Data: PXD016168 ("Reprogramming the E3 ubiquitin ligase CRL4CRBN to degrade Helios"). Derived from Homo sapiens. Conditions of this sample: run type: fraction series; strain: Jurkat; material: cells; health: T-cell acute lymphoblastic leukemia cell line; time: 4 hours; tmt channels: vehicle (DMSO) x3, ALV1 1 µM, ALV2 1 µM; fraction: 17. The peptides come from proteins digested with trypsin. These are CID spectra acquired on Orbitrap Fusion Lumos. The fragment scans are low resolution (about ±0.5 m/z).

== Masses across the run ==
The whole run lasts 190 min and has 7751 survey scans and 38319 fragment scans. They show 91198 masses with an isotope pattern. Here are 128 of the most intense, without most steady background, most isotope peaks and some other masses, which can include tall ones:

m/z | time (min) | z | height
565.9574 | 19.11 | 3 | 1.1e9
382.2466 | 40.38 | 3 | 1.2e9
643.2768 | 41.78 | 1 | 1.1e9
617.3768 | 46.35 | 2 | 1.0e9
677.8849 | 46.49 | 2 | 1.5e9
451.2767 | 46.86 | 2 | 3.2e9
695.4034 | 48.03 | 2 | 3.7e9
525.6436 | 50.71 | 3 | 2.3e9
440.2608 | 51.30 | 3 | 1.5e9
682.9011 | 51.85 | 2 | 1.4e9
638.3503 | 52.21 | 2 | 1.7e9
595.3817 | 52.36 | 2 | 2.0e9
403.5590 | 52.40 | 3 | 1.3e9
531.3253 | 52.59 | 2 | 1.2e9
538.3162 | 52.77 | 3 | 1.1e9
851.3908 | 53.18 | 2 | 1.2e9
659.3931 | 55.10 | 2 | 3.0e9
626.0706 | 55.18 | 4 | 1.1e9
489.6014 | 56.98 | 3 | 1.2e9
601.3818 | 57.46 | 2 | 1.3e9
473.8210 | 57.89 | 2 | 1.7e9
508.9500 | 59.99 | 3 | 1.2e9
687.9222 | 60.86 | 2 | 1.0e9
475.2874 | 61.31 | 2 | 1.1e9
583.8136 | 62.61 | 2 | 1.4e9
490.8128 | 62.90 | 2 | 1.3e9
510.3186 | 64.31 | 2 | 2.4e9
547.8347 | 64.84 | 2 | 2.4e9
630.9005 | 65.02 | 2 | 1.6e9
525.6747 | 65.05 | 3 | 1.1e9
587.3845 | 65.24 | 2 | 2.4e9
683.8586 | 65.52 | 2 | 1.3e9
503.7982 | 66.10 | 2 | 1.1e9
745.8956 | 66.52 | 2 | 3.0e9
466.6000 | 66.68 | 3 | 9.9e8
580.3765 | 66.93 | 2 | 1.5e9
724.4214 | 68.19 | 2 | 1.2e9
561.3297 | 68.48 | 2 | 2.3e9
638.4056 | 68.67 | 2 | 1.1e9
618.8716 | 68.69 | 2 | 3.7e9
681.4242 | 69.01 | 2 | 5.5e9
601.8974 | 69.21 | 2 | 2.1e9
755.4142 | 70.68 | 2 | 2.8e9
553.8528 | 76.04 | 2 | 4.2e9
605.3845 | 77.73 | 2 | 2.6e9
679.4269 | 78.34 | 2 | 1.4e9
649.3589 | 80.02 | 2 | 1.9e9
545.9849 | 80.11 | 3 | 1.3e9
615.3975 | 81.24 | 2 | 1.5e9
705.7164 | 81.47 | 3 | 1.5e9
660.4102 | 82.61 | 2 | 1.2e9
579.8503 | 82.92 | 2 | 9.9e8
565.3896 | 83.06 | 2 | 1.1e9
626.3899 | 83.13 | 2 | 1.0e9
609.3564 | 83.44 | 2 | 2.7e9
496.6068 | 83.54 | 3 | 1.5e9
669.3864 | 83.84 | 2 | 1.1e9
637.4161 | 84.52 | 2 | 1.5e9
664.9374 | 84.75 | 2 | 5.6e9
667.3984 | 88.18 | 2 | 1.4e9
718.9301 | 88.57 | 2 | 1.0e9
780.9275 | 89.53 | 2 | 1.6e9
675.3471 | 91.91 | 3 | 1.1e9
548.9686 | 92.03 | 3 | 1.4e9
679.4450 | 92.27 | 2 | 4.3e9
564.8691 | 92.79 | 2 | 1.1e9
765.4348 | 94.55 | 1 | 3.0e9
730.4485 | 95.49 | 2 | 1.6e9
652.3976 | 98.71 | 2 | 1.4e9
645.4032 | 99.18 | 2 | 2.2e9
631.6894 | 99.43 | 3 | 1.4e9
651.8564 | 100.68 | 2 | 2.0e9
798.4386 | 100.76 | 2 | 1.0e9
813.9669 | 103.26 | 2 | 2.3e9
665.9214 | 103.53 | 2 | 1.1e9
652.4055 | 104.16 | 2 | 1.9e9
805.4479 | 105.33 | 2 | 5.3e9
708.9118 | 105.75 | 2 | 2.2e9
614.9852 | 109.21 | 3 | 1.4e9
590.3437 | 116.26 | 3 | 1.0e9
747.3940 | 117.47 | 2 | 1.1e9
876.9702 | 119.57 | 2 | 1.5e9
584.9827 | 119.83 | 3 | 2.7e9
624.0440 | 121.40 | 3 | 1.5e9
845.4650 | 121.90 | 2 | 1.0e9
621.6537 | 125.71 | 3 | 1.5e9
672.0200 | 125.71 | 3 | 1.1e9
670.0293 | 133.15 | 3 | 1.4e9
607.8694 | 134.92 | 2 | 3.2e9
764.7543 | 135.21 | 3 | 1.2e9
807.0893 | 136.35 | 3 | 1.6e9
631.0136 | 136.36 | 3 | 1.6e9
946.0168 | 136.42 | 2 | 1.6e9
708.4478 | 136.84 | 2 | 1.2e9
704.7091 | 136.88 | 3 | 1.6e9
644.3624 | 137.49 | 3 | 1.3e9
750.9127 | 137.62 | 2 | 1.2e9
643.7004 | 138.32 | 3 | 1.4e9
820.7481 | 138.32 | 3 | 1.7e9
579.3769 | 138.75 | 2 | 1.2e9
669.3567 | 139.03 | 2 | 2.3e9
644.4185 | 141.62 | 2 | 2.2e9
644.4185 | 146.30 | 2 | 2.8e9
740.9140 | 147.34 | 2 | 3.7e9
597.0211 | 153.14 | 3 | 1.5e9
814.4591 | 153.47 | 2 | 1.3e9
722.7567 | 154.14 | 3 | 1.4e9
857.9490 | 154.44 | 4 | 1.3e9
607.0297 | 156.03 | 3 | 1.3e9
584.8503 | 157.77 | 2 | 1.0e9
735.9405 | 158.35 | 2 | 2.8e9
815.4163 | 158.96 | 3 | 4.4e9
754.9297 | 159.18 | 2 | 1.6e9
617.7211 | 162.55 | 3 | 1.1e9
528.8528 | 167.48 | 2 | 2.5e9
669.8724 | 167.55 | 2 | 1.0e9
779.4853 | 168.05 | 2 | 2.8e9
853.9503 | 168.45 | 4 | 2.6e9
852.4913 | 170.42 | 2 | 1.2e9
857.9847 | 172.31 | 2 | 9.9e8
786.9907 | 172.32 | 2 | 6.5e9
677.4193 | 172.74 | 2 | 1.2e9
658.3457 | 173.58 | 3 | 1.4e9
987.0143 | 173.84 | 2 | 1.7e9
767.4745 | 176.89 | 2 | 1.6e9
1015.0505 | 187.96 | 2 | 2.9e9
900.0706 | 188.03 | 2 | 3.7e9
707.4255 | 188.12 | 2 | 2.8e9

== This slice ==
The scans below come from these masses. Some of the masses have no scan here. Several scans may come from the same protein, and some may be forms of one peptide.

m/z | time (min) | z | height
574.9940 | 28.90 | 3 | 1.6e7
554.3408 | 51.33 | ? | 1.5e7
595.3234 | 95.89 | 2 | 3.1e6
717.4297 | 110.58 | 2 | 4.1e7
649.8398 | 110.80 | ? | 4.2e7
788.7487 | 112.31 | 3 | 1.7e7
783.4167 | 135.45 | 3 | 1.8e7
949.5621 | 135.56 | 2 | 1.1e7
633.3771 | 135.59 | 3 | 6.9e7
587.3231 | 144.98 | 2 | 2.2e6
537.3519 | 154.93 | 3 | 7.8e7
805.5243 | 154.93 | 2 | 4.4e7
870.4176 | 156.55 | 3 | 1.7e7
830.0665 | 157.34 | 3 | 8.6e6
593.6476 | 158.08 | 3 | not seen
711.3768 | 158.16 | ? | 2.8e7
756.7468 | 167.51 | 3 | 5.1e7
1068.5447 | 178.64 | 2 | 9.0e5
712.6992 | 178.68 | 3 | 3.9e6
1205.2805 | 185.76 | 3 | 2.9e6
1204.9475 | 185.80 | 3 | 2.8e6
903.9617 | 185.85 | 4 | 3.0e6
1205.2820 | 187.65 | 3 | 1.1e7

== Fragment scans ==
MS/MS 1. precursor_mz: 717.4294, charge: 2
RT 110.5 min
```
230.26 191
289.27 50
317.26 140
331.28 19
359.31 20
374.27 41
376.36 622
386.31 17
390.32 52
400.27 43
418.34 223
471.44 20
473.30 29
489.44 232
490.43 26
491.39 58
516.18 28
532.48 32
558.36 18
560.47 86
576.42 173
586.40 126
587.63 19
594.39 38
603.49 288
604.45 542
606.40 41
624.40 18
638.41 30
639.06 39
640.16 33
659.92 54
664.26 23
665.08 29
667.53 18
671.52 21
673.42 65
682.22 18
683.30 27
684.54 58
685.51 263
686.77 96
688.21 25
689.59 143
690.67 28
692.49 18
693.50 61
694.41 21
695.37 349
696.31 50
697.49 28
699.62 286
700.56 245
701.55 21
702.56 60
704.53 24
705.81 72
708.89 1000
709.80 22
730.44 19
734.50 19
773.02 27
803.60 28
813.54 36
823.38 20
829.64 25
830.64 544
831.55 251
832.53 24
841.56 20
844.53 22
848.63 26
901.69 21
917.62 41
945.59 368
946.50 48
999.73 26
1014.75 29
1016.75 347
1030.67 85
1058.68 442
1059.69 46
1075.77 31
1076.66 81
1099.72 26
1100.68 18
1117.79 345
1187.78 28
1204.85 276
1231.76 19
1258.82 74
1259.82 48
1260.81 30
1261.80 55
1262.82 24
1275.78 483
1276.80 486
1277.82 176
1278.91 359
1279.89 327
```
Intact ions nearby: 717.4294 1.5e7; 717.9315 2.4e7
Candidate sequences: {"(tmt)-STWLNNIK(tmt)": "99%"}
From: Nucleolar pre-ribosomal-associated protein 1 (URB1, O60287)
Fragment assignments:
ion	m/z
a1	289.27
b1	317.26
y1	376.36
a2	390.32
b2-H2O	400.27
b2	418.34
y2-H2O	471.44
y2	489.44
y2+i	490.43
a3	576.42
b3-H2O	586.40
y3	603.49
b3	604.45
a4	689.59
b4-H2O or y4-H2O	699.62
precursor-H2O^2	708.89
y5	830.64
b5	831.55
b5+i	832.53
a6	917.62
b6	945.59
b6+i	946.50
y6-NH3	999.73
y6	1016.75
a7	1030.67
b7	1058.68
b7+i	1059.69
y7-H2O	1099.72
y7	1117.79

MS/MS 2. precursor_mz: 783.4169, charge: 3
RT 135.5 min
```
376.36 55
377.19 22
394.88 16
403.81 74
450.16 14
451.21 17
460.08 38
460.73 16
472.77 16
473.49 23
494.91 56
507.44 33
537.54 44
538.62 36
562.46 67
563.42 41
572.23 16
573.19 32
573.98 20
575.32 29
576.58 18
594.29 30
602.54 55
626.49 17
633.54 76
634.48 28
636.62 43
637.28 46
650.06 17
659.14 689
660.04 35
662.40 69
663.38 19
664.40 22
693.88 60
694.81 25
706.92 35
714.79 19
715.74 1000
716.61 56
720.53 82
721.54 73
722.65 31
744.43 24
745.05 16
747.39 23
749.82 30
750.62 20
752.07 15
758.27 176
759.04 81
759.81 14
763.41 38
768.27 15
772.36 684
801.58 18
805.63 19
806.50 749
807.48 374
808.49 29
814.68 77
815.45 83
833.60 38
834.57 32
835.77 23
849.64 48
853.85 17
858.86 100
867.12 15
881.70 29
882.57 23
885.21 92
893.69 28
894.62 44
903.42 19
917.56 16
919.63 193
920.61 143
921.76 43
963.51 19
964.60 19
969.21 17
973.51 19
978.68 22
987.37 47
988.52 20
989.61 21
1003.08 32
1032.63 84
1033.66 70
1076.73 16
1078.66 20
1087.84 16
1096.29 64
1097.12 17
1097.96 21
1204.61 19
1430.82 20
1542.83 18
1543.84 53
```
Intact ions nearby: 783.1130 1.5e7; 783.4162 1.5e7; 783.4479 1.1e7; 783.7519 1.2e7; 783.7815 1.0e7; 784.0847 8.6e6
Candidate sequences: {"(tmt)-NC(cam)ASPSAASQLILPDSMK(tmt)": "99%"}
From: Protein transport protein Sec24D (SEC24D, O94855)
Fragment assignments:
ion	m/z
y1	376.36
y5^2	403.81
y2	507.44
b3	575.32
b10^2	602.54
b11^2	659.14
b4	662.40
b4+i	663.38
b12^2	715.74
b13^2	772.36
y5	806.50
y5+i	807.48
y6	919.63
y6+i	920.61
y17^2	1003.08
y7	1032.63
y7+i	1033.66
b13	1542.83

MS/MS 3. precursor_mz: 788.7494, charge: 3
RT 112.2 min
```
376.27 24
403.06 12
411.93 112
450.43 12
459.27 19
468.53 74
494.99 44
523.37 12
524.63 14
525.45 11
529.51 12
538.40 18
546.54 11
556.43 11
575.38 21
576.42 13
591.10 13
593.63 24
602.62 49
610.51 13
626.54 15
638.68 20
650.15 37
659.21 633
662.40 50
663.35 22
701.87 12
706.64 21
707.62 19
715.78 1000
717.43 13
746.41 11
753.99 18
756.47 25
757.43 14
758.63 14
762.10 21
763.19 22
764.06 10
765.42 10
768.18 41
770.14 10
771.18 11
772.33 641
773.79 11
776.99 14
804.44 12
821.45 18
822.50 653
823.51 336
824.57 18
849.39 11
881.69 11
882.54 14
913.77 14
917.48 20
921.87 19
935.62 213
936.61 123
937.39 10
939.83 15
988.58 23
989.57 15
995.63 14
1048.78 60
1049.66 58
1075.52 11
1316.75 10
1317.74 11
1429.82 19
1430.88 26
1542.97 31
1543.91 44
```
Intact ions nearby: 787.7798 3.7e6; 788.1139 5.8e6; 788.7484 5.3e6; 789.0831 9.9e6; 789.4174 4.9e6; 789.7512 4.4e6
Compared with scan 2, this peptide measures about 16.00 Da heavier. Recurring here: scan 2's b3, b4, b10^2, b11^2, b12^2, b13, b13^2 and y1. Shifted by that mass, divided by the ion's charge: scan 2's y5 to 822.50, y5^2 to 411.93, y6 to 935.62, y7 to 1048.78.
Candidate sequences: {"(tmt)-NC(cam)ASPSAASQLILPDSM(ox)K(tmt)": "99%"}
From: Protein transport protein Sec24D (SEC24D, O94855)
Fragment assignments:
ion	m/z
y1	376.27
y5^2	411.93
y6^2	468.53
b8^2	494.99
b3	575.38
b10^2	602.62
b11-H2O^2	650.15
b11^2	659.21
b4	662.40
b4+i	663.35
b12-H2O^2	706.64
b12^2	715.78
b13-H2O^2	763.19
b13^2	772.33
y5	822.50
y5+i	823.51
y6	935.62
y6+i	936.61
b8	988.58
b8+i	989.57
y7	1048.78
b11	1316.75
y11-NH3	1430.88
b13	1542.97

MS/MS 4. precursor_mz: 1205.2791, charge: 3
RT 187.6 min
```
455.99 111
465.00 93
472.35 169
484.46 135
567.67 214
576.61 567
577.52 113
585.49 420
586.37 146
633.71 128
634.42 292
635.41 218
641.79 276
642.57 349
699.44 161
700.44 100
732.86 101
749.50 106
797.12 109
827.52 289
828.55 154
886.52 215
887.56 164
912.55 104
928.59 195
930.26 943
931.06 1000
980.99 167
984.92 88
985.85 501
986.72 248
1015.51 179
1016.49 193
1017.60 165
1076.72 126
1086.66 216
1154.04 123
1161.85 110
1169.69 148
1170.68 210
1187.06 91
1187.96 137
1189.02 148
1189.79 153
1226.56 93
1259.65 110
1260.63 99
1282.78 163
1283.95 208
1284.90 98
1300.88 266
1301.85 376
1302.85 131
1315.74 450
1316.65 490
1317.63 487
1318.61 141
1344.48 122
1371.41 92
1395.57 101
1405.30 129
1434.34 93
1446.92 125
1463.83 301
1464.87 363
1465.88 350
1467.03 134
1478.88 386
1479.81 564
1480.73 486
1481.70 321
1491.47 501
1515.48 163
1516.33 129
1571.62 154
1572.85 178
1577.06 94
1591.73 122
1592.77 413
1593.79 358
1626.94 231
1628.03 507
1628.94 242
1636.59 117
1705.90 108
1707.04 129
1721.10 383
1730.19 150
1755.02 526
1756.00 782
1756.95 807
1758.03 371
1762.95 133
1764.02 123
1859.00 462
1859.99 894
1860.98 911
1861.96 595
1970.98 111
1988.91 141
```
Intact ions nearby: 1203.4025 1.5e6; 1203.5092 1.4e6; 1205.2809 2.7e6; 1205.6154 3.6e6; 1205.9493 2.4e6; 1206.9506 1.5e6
Candidate sequences: {"(tmt)-IEINQTGTTLYYQPGLLYGGSVEHDC(cam)SVLR as its M+1 isotope": "45%", "(tmt)-IEINQTGTTLYYQ(deam)PGLLYGGSVEHDC(cam)SVLR": "40%", "other": "15%"}
From: RNA 3'-terminal phosphate cyclase-like protein (RCL1, Q9Y2P8)
Fragment assignments (first sequence):
ion	m/z
b2	472.35
b3	585.49
b3+i	586.37
y5	634.42
b4	699.44
y6	749.50
b5	827.52
b5+i	828.55
y7	886.52
b6	928.59
y17^2	930.26
y8	1015.51
b8	1086.66
b9-NH3	1170.68
b10-H2O	1282.78
b10	1300.88
y12	1315.74
b11-NH3	1446.92
b11	1463.83
y13	1478.88
y28^2	1571.62
y14	1591.73
b12	1626.94
b13	1755.02
y17	1859.00

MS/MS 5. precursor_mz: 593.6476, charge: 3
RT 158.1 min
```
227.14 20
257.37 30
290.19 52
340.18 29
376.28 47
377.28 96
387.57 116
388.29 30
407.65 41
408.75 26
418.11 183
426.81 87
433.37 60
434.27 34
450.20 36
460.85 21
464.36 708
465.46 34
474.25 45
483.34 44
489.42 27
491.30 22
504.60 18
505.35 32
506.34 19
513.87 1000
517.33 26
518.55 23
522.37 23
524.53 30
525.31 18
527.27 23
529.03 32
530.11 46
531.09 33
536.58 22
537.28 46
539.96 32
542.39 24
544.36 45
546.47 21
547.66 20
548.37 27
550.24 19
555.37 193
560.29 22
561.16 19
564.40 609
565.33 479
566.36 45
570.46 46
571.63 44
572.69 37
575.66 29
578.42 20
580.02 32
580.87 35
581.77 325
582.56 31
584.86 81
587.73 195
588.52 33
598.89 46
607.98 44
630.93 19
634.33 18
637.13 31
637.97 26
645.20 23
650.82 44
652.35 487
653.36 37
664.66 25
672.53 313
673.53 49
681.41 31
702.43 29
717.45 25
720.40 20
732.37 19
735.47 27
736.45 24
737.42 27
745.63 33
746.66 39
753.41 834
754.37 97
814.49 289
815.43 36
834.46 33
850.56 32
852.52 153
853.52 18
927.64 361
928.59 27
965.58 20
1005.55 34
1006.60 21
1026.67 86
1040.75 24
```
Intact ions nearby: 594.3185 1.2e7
Candidate sequences: {"(tmt)-WTAPELVTSFQDR": "99%"}
From: Serine/threonine-protein kinase LMTK2 (LMTK2, Q8IWU2)
Fragment assignments:
ion	m/z
y2	290.19
y6^2	377.28
a1	388.29
y7^2	426.81
b6^2	464.36
y8^2	483.34
b7^2	513.87
b2	517.33
b8-H2O^2	555.37
b8^2	564.40
y4	565.33
y4+i	566.36
y5	652.35
y5+i	653.36
b10-H2O^2	672.53
y6	753.41
y6+i	754.37
b5	814.49
b5+i	815.43
y7	852.52
y7+i	853.52
b6	927.64
b6+i	928.59
y8	965.58
b7	1026.67

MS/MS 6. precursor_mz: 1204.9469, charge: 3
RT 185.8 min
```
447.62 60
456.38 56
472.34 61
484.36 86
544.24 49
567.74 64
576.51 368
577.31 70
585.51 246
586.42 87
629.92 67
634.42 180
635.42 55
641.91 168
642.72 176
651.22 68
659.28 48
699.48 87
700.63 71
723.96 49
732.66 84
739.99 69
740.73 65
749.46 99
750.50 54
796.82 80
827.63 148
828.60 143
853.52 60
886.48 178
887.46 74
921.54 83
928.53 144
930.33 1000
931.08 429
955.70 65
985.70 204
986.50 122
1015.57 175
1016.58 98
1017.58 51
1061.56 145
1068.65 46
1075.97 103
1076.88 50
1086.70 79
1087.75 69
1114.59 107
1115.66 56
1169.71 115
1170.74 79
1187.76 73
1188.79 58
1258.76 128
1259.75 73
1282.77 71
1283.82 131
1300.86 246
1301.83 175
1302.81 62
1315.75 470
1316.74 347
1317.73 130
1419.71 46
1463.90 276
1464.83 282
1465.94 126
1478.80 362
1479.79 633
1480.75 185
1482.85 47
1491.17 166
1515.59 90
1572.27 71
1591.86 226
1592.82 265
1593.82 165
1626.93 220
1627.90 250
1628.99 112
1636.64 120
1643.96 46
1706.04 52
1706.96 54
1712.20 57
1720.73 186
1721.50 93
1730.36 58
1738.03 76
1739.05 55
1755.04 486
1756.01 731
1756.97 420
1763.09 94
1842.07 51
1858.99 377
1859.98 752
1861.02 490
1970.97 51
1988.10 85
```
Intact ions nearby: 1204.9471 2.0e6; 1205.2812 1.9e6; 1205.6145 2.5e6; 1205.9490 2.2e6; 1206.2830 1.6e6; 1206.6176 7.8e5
Candidate sequences: {"(tmt)-IEINQTGTTLYYQPGLLYGGSVEHDC(cam)SVLR": "99%"}
From: RNA 3'-terminal phosphate cyclase-like protein (RCL1, Q9Y2P8)
Fragment assignments:
ion	m/z
y4-H2O	456.38
b2	472.34
b3	585.51
b3+i	586.42
y11^2	629.92
y5	634.42
y5+i	635.42
b4	699.48
b11^2	732.66
y13^2	739.99
y6	749.46
y6+i	750.50
b5	827.63
y7	886.48
y7+i	887.46
b6	928.53
y17^2	930.33
b7	985.70
b7+i	986.50
y8	1015.57
y8+i	1016.58
y19^2	1075.97
b8	1086.70
b8+i	1087.75
y9	1114.59
y9+i	1115.66
b9	1187.76
b9+i	1188.79
y11	1258.76
y11+i	1259.75
b10-H2O	1282.77
b10-NH3	1283.82
b10	1300.86
b10+i	1301.83
y12	1315.75
y12+i	1316.74
b11	1463.90
b11+i	1464.83
y13	1478.80
y14	1591.86
y14+i	1592.82
b12	1626.93
b13-NH3	1738.03
b13-NH3+i	1739.05
b13	1755.04
y17-NH3	1842.07
y17	1858.99

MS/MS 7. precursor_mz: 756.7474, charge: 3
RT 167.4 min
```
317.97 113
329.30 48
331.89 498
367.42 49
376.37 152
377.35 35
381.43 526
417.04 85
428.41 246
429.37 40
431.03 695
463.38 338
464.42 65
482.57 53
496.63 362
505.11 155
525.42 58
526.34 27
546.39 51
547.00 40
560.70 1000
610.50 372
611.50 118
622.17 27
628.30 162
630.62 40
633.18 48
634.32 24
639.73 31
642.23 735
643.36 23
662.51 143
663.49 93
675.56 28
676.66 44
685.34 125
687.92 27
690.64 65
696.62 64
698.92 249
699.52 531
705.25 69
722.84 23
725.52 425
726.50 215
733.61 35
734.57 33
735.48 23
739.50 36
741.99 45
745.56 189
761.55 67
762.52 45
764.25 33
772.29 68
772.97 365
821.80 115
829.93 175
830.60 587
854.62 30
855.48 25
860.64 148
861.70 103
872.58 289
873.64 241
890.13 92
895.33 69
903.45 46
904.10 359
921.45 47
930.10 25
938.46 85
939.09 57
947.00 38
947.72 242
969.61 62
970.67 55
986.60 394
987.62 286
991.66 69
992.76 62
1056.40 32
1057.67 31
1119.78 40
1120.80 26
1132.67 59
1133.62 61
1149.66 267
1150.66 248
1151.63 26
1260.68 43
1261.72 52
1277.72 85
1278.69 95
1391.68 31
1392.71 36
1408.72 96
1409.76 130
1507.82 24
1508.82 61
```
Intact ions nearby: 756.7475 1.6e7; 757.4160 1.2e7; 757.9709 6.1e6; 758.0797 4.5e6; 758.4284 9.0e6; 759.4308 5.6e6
Candidate sequences: {"(tmt)-VVPHVVMQYNFDFSK(tmt)": "99%"}
From: Nucleolar pre-ribosomal-associated protein 1 (URB1, O60287)
Fragment assignments:
ion	m/z
b1	329.30
b4^2	331.89
y1	376.37
y1+i	377.35
b5^2	381.43
b2	428.41
b2+i	429.37
b6^2	431.03
y2	463.38
y2+i	464.42
b7^2	496.63
b3	525.42
b3+i	526.34
b8^2	560.70
y3	610.50
y3+i	611.50
b9^2	642.23
b4	662.51
b10^2	698.92
y4	725.52
y4+i	726.50
a5	733.61
y10-H2O^2	745.56
b5	761.55
b12^2	829.93
y5-H2O	854.62
b6	860.64
b6+i	861.70
y5	872.58
y6-NH3	969.61
y6	986.60
y6+i	987.62
b7	991.66
b8	1119.78
b8+i	1120.80
y7-NH3	1132.67
y7	1149.66
y8-NH3	1260.68
y8	1277.72
y9	1408.72
y10	1507.82

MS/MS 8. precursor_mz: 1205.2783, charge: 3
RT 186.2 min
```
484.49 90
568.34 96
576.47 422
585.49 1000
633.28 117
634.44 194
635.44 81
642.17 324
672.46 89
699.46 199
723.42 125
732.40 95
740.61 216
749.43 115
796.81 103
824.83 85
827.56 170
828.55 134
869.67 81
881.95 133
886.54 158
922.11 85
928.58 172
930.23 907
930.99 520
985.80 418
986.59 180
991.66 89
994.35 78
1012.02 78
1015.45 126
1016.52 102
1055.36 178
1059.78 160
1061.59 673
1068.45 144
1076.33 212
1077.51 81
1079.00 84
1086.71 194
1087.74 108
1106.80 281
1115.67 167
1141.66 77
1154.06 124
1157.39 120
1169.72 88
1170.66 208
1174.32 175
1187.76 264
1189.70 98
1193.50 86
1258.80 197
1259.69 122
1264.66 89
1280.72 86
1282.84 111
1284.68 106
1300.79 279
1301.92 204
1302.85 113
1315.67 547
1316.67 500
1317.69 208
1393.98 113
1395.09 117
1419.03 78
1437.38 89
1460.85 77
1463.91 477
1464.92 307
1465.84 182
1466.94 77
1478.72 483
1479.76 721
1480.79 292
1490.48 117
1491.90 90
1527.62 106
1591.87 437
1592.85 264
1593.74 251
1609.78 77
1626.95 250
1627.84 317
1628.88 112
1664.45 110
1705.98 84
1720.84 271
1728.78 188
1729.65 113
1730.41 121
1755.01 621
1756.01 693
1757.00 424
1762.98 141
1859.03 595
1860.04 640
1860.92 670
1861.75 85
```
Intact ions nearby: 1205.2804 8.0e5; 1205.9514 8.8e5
Against scan 6, the neutral mass is about 0.99 Da heavier. Recurring here: scan 6's y8, y11, y12, y13, y14, y17, y17^2 and y19^2.
Candidate sequences: {"(tmt)-IEINQTGTTLYYQ(deam)PGLLYGGSVEHDC(cam)SVLR": "85%", "other": "15%"}
From: RNA 3'-terminal phosphate cyclase-like protein (RCL1, Q9Y2P8)
Fragment assignments:
ion	m/z
b3	585.49
y5	634.44
y5+i	635.44
b4	699.46
y6	749.43
b5	827.56
y7	886.54
b6	928.58
y17^2	930.23
b7 or y18-H2O^2	985.80
y18^2	994.35
b16^2	1012.02
y8	1015.45
y8+i	1016.52
b17-H2O^2	1059.78
y19^2	1076.33
b8	1086.71
b8+i	1087.74
b9-H2O or b19-H2O^2	1169.72
b9	1187.76
y11	1258.80
y11+i	1259.69
y22^2	1264.66
b10-H2O	1282.84
b10	1300.79
b10+i	1301.92
y12	1315.67
y12+i	1316.67
y13-H2O	1460.85
b11	1463.91
b11+i	1464.92
y13	1478.72
y14	1591.87
y14+i	1592.85
b12	1626.95
y17	1859.03
y17+i	1860.04

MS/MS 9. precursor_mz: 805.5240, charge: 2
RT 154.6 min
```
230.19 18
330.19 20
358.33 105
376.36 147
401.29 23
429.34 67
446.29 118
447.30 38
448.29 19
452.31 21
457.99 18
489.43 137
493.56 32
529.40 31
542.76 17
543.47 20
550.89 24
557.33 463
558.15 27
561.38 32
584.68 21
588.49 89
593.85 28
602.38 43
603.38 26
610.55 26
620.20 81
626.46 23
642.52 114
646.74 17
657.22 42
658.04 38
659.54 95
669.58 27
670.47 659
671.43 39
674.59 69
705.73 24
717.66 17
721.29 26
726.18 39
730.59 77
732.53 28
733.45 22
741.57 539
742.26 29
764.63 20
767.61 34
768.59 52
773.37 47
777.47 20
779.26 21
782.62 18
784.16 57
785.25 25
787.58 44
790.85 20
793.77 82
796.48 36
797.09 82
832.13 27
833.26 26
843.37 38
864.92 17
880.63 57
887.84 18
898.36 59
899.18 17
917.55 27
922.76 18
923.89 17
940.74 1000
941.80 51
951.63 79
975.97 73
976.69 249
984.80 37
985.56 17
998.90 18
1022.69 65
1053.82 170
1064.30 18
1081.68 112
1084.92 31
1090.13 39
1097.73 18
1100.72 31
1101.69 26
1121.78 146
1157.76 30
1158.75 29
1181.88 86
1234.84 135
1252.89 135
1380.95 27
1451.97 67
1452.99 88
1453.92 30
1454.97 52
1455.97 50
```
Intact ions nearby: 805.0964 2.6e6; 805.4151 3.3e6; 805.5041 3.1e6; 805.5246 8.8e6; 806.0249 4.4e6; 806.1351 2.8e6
Candidate sequences: {"(tmt)-QAQIPLAAVIK(tmt)": "99%"}
From: Protein transport protein Sec24D (SEC24D, O94855)
Fragment assignments:
ion	m/z
b1	358.33
y1	376.36
a2	401.29
b2	429.34
y2	489.43
a3	529.40
b3	557.33
b3+i	558.15
y3	588.49
a4 or y4-NH3	642.52
y4	659.54
b4	670.47
b4+i	671.43
y5	730.59
b5	767.61
b6	880.63
y7	940.74
y7+i	941.80
b7	951.63
b8	1022.69
y8	1053.82
b9	1121.78
y9	1181.88
b10	1234.84
y10	1252.89

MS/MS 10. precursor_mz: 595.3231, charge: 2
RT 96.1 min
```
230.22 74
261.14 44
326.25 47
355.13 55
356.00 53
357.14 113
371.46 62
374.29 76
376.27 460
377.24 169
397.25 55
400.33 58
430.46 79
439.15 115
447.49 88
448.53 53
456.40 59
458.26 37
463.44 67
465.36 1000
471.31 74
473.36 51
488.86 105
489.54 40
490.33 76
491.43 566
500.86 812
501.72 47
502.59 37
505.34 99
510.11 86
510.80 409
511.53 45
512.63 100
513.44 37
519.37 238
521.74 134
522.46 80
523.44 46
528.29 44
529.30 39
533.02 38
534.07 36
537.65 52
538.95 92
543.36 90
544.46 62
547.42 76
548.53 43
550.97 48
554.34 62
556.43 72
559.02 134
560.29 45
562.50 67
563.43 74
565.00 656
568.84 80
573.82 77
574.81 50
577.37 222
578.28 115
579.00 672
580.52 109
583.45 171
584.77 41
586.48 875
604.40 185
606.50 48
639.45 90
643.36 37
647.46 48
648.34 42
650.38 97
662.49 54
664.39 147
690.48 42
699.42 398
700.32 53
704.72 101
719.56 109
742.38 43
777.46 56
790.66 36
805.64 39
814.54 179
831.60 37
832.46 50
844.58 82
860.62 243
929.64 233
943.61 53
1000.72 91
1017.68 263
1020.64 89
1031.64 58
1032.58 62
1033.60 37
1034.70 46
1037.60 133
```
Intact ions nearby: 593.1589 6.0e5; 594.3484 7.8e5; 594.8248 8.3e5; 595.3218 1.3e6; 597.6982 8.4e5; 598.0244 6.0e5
Candidate sequences: {"(ac)-M(ox)APLDLDK(tmt)": "98%"}
From: Serine/threonine-protein phosphatase 6 catalytic subunit (PPP6C, O00743)
Fragment assignments:
ion	m/z
b2	261.14
y1	376.27
y1+i	377.24
y6^2	465.36
b4	471.31
y2-H2O	473.36
y2	491.43
y7^2	500.86
precursor-H2O^2	586.48
y3	604.40
b6	699.42
b6+i	700.32
y4	719.56
b7 or y5-H2O	814.54
y6	929.64
y7	1000.72

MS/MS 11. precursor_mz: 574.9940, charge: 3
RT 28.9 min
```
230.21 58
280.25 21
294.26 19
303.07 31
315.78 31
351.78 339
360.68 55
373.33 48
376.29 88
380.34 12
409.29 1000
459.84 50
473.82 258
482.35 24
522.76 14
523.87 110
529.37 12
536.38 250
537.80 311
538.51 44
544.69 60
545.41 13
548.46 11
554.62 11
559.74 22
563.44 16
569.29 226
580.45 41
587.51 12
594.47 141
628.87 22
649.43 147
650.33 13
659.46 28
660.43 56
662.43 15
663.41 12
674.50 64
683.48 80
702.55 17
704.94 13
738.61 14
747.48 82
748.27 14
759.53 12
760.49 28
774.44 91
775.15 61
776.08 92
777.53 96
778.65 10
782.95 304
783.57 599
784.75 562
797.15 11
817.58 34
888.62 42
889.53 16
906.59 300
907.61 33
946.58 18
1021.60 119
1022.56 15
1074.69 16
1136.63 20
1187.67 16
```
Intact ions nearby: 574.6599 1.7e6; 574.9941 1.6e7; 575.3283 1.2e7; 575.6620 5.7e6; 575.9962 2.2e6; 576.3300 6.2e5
Candidate sequences: {"(tmt)-K(tmt)DDEQLC(cam)K(tmt)": "99%"}
From: Structural maintenance of chromosomes protein 6 (SMC6, Q96SB8)
Fragment assignments:
ion	m/z
b2^2	351.78
y1	376.29
b3^2	409.29
b4^2	473.82
y2	536.38
b5^2	537.80
b6^2	594.47
y3	649.43
y3+i	650.33
y4-NH3	760.49
y4	777.53
y4+i	778.65
b3	817.58
y5-H2O	888.62
y5-H2O+i	889.53
y5	906.59
y5+i	907.61
b4	946.58
y6	1021.60
y6+i	1022.56
b5	1074.69
y7	1136.63

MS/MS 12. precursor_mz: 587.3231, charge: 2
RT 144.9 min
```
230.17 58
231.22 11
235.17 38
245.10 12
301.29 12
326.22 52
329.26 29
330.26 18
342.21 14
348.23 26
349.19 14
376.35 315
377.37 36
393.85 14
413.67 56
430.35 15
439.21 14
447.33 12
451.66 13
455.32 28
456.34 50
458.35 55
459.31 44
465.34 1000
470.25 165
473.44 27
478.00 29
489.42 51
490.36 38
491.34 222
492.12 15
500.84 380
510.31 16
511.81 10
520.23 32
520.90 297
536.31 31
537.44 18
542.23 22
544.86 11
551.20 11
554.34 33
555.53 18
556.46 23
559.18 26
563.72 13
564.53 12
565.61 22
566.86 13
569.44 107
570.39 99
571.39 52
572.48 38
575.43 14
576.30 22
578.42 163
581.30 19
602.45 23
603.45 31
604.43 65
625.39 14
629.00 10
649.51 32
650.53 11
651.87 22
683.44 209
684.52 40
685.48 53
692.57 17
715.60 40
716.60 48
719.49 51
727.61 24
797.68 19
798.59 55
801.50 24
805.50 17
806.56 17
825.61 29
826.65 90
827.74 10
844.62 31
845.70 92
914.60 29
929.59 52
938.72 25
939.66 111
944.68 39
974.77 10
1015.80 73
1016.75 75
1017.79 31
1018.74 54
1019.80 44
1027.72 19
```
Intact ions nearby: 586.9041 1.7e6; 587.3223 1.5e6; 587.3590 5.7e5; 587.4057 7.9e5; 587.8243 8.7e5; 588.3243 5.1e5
Relative to scan 10, this peptide measures about 16.00 Da lighter. The peaks in common include scan 10's y1, y2, y3, y4, y6, y6^2 and y7^2. Moved by the same mass: scan 10's b4 to 455.32, b6 to 683.44.
Candidate sequences: {"(ac)-MAPLDLDK(tmt)": "99%"}
From: Serine/threonine-protein phosphatase 6 catalytic subunit (PPP6C, O00743)
Fragment assignments:
ion	m/z
y1	376.35
y1+i	377.37
b4	455.32
y6^2	465.34
y2-H2O	473.44
y2	491.34
y7^2	500.84
precursor-H2O^2	578.42
y3	604.43
b6	683.44
b6+i	684.52
y4	719.49
y6	929.59

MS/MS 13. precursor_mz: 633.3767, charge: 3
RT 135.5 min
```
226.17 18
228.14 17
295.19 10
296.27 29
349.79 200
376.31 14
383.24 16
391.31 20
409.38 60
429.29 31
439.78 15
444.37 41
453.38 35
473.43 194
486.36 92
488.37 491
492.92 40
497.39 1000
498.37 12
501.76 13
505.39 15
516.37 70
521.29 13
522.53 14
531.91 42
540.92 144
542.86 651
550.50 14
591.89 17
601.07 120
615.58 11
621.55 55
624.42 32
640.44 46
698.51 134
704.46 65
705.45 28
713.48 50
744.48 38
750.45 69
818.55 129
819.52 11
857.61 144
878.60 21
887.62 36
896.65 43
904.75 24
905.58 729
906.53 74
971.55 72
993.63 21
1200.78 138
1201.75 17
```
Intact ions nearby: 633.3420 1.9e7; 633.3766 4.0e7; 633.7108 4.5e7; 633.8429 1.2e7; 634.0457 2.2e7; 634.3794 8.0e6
Candidate sequences: {"(tmt)-QLSFISPPTPQPK(tmt)": "99%"}
From: U4/U6 small nuclear ribonucleoprotein Prp3 (PRPF3, O43395)
Fragment assignments:
ion	m/z
y4^2	349.79
y1	376.31
b6-H2O^2	444.37
y2	473.43
y7-H2O^2	488.37
b7-H2O^2	492.92
y7^2	497.39
y8-H2O^2	531.91
y8^2	540.92
b9^2	601.07
b10-H2O^2	640.44
y4	698.51
b11-H2O^2	704.46
b11^2	713.48
b5	818.55
b5+i	819.52
y6-H2O	878.60
b6-H2O	887.62
y6	896.65
b6	905.58
b6+i	906.53
y7	993.63
b9	1200.78
b9+i	1201.75

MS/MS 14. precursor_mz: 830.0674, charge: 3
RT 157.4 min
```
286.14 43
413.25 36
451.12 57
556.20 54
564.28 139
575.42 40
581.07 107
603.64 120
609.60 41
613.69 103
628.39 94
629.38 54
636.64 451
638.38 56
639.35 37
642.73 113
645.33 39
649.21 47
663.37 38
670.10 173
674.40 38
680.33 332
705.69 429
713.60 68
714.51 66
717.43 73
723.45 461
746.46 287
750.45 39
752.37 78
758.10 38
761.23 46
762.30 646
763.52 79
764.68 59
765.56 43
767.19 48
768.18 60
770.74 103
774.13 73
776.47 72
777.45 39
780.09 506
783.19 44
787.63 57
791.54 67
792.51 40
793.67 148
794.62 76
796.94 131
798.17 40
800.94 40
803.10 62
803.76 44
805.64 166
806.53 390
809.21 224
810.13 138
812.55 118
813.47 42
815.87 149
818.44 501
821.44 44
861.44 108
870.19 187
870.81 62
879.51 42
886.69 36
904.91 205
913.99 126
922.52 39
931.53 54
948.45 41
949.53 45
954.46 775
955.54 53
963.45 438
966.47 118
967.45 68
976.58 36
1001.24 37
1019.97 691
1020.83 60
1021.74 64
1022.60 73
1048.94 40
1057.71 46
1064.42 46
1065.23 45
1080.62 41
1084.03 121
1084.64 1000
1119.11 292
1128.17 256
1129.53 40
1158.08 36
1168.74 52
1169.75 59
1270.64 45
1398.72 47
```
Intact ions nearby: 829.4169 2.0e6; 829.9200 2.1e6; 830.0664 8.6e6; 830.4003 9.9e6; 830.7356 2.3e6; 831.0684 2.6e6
Candidate sequences: {"(tmt)-HGAEHYWDLALSESVLESTD": "99%"}
From: U4/U6 small nuclear ribonucleoprotein Prp3 (PRPF3, O43395)
Fragment assignments:
ion	m/z
y4	451.12
y5	564.28
b8^2	613.69
b15^3	642.73
y6-H2O	645.33
y6	663.37
b9^2	670.10
b16^3	680.33
b10^2	705.69
b17^3	723.45
y7	750.45
b11^2	762.30
b12^2	805.64
b13^2	870.19
y8	879.51
b14-H2O^2 or b14-NH3^2	904.91
y9-H2O	948.45
b15^2	963.45
y9	966.47
y9+i	967.45
b16^2	1019.97
b17^2	1084.03

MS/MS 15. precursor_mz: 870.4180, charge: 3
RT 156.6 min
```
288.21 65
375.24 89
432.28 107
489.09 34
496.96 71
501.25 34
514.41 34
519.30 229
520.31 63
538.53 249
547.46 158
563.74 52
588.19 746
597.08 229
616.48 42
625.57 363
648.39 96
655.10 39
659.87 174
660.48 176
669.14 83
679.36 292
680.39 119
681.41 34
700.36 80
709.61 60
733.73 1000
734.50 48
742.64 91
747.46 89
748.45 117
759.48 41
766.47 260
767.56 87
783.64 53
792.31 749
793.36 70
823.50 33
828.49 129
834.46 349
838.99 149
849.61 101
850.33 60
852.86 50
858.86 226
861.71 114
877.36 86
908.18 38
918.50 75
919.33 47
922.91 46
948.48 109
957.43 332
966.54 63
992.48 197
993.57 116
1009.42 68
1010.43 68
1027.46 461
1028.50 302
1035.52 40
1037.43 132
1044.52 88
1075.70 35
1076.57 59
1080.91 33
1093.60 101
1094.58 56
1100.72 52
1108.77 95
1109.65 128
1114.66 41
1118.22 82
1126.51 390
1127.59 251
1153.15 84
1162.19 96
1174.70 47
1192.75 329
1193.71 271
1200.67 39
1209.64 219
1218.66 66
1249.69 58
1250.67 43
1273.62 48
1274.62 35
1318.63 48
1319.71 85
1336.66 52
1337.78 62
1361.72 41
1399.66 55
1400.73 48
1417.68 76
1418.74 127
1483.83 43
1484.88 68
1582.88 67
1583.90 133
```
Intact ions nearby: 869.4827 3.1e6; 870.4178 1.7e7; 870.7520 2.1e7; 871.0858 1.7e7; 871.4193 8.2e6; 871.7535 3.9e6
Candidate sequences: {"(tmt)-GPTYVNMTVGSFVC(cam)TSC(cam)SGSLR": "99%"}
From: Arf-GAP domain and FG repeat-containing protein 1 (AGFG1, P52594)
Fragment assignments:
ion	m/z
y2	288.21
y3	375.24
y4	432.28
y5-H2O	501.25
y9^2	514.41
y5	519.30
y5+i	520.31
b8^2	547.46
y10^2	563.74
b9^2	597.08
b10^2	625.57
b4	648.39
b11-H2O^2	659.87
b11^2	669.14
y6	679.36
y6+i	680.39
y13-H2O^2	700.36
b12-H2O^2	733.73
b12^2	742.64
b5	747.46
y7-H2O	748.45
y7	766.47
y7+i	767.56
b13^2	792.31
b16-H2O^2 or b16-NH3^2	957.43
b7	992.48
b7+i	993.57
y9-H2O	1009.42
y9	1027.46
y9+i	1028.50
b8-NH3	1076.57
b8	1093.60
b8+i	1094.58
b19^2	1118.22
y10	1126.51
y10+i	1127.59
y21^2	1162.19
b9-H2O	1174.70
b9	1192.75
b9+i	1193.71
b10	1249.69
b10+i	1250.67
y11	1273.62
y11+i	1274.62
b11-NH3	1319.71
b11	1336.66
y13-H2O	1399.66
y13-H2O+i	1400.73
y13	1417.68
b12	1483.83
b13	1582.88

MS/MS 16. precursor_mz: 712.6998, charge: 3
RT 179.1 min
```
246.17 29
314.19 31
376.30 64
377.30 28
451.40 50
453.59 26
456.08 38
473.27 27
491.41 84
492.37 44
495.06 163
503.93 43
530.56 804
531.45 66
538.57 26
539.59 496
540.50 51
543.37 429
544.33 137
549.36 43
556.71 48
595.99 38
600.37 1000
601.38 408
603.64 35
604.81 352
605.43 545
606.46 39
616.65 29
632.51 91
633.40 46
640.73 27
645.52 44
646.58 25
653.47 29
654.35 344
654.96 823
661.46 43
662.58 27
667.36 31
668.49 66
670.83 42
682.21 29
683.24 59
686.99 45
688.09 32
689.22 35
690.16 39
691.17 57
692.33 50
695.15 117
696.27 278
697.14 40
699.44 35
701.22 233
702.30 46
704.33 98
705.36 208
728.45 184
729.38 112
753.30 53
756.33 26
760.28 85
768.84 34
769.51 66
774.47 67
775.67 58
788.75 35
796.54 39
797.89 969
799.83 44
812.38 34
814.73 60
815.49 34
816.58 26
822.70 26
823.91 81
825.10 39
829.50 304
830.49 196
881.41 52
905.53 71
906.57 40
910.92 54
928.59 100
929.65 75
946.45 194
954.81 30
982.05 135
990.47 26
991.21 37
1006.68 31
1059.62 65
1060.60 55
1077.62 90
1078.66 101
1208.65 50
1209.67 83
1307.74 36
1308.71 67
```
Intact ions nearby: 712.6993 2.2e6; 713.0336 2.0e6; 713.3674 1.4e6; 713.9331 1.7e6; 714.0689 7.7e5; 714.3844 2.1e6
Candidate sequences: {"(tmt)-AC(cam)LSLMTAMVTQGPEAAR": "99%"}
From: Nucleolar pre-ribosomal-associated protein 1 (URB1, O60287)
Fragment assignments:
ion	m/z
y2	246.17
y10^2	530.56
b8^2	539.59
y5	543.37
y5+i	544.33
y6	600.37
y6+i	601.38
b9^2	604.81
b10^2	654.35
b4	661.46
b11^2	705.36
y7	728.45
y7+i	729.38
b5	774.47
b13^2	797.89
y8	829.50
y8+i	830.49
b6	905.53
b6+i	906.57
y9	928.59
y9+i	929.65
b16^2	946.45
b7	1006.68
b8	1077.62
b9	1208.65
b10	1307.74

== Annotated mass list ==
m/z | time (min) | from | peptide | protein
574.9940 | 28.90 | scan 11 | (tmt)-K(tmt)DDEQLC(cam)K(tmt) | SMC6
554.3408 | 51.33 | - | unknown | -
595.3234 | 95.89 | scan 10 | (ac)-M(ox)APLDLDK(tmt) | PPP6C
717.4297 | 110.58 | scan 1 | (tmt)-STWLNNIK(tmt) | URB1
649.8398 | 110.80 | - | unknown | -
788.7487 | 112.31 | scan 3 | (tmt)-NC(cam)ASPSAASQLILPDSM(ox)K(tmt) | SEC24D
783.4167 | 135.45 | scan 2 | (tmt)-NC(cam)ASPSAASQLILPDSMK(tmt) | SEC24D
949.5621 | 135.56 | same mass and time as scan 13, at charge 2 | (tmt)-QLSFISPPTPQPK(tmt) | PRPF3
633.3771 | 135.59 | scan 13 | (tmt)-QLSFISPPTPQPK(tmt) | PRPF3
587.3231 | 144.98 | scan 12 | (ac)-MAPLDLDK(tmt) | PPP6C
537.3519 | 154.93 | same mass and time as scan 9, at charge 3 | (tmt)-QAQIPLAAVIK(tmt) | SEC24D
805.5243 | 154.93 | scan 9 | (tmt)-QAQIPLAAVIK(tmt) | SEC24D
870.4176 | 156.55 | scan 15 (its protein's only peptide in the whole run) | (tmt)-GPTYVNMTVGSFVC(cam)TSC(cam)SGSLR | AGFG1 (rests on one peptide)
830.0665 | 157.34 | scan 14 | (tmt)-HGAEHYWDLALSESVLESTD | PRPF3
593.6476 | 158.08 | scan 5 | (tmt)-WTAPELVTSFQDR | LMTK2
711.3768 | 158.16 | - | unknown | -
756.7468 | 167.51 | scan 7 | (tmt)-VVPHVVMQYNFDFSK(tmt) | URB1
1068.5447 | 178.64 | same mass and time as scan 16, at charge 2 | (tmt)-AC(cam)LSLMTAMVTQGPEAAR | URB1
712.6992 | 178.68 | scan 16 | (tmt)-AC(cam)LSLMTAMVTQGPEAAR | URB1
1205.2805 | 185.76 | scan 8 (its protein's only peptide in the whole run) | (tmt)-IEINQTGTTLYYQ(deam)PGLLYGGSVEHDC(cam)SVLR | RCL1 (rests on one peptide)
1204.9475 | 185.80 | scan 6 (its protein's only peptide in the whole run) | (tmt)-IEINQTGTTLYYQPGLLYGGSVEHDC(cam)SVLR | RCL1 (rests on one peptide)
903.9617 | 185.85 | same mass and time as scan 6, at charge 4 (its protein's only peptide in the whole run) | (tmt)-IEINQTGTTLYYQPGLLYGGSVEHDC(cam)SVLR | RCL1 (rests on one peptide)
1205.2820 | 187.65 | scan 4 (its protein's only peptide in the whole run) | (tmt)-IEINQTGTTLYYQPGLLYGGSVEHDC(cam)SVLR as its M+1 isotope (modification uncertain) | RCL1 (rests on one peptide)

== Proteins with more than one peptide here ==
- Scans 1, 7 and 16: 3 peptides of Nucleolar pre-ribosomal-associated protein 1 (URB1, O60287). These scans cover residues 149-166, 388-395 and 568-582 of its 2271 residues.
- Scans 2, 3 and 9: 2 peptides of Protein transport protein Sec24D (SEC24D, O94855). These scans cover residues 328-338 and 823-840 of its 1032 residues.
- Scans 13 and 14: 2 peptides of U4/U6 small nuclear ribonucleoprotein Prp3 (PRPF3, O43395). These scans cover residues 159-171 and 664-683 of its 683 residues.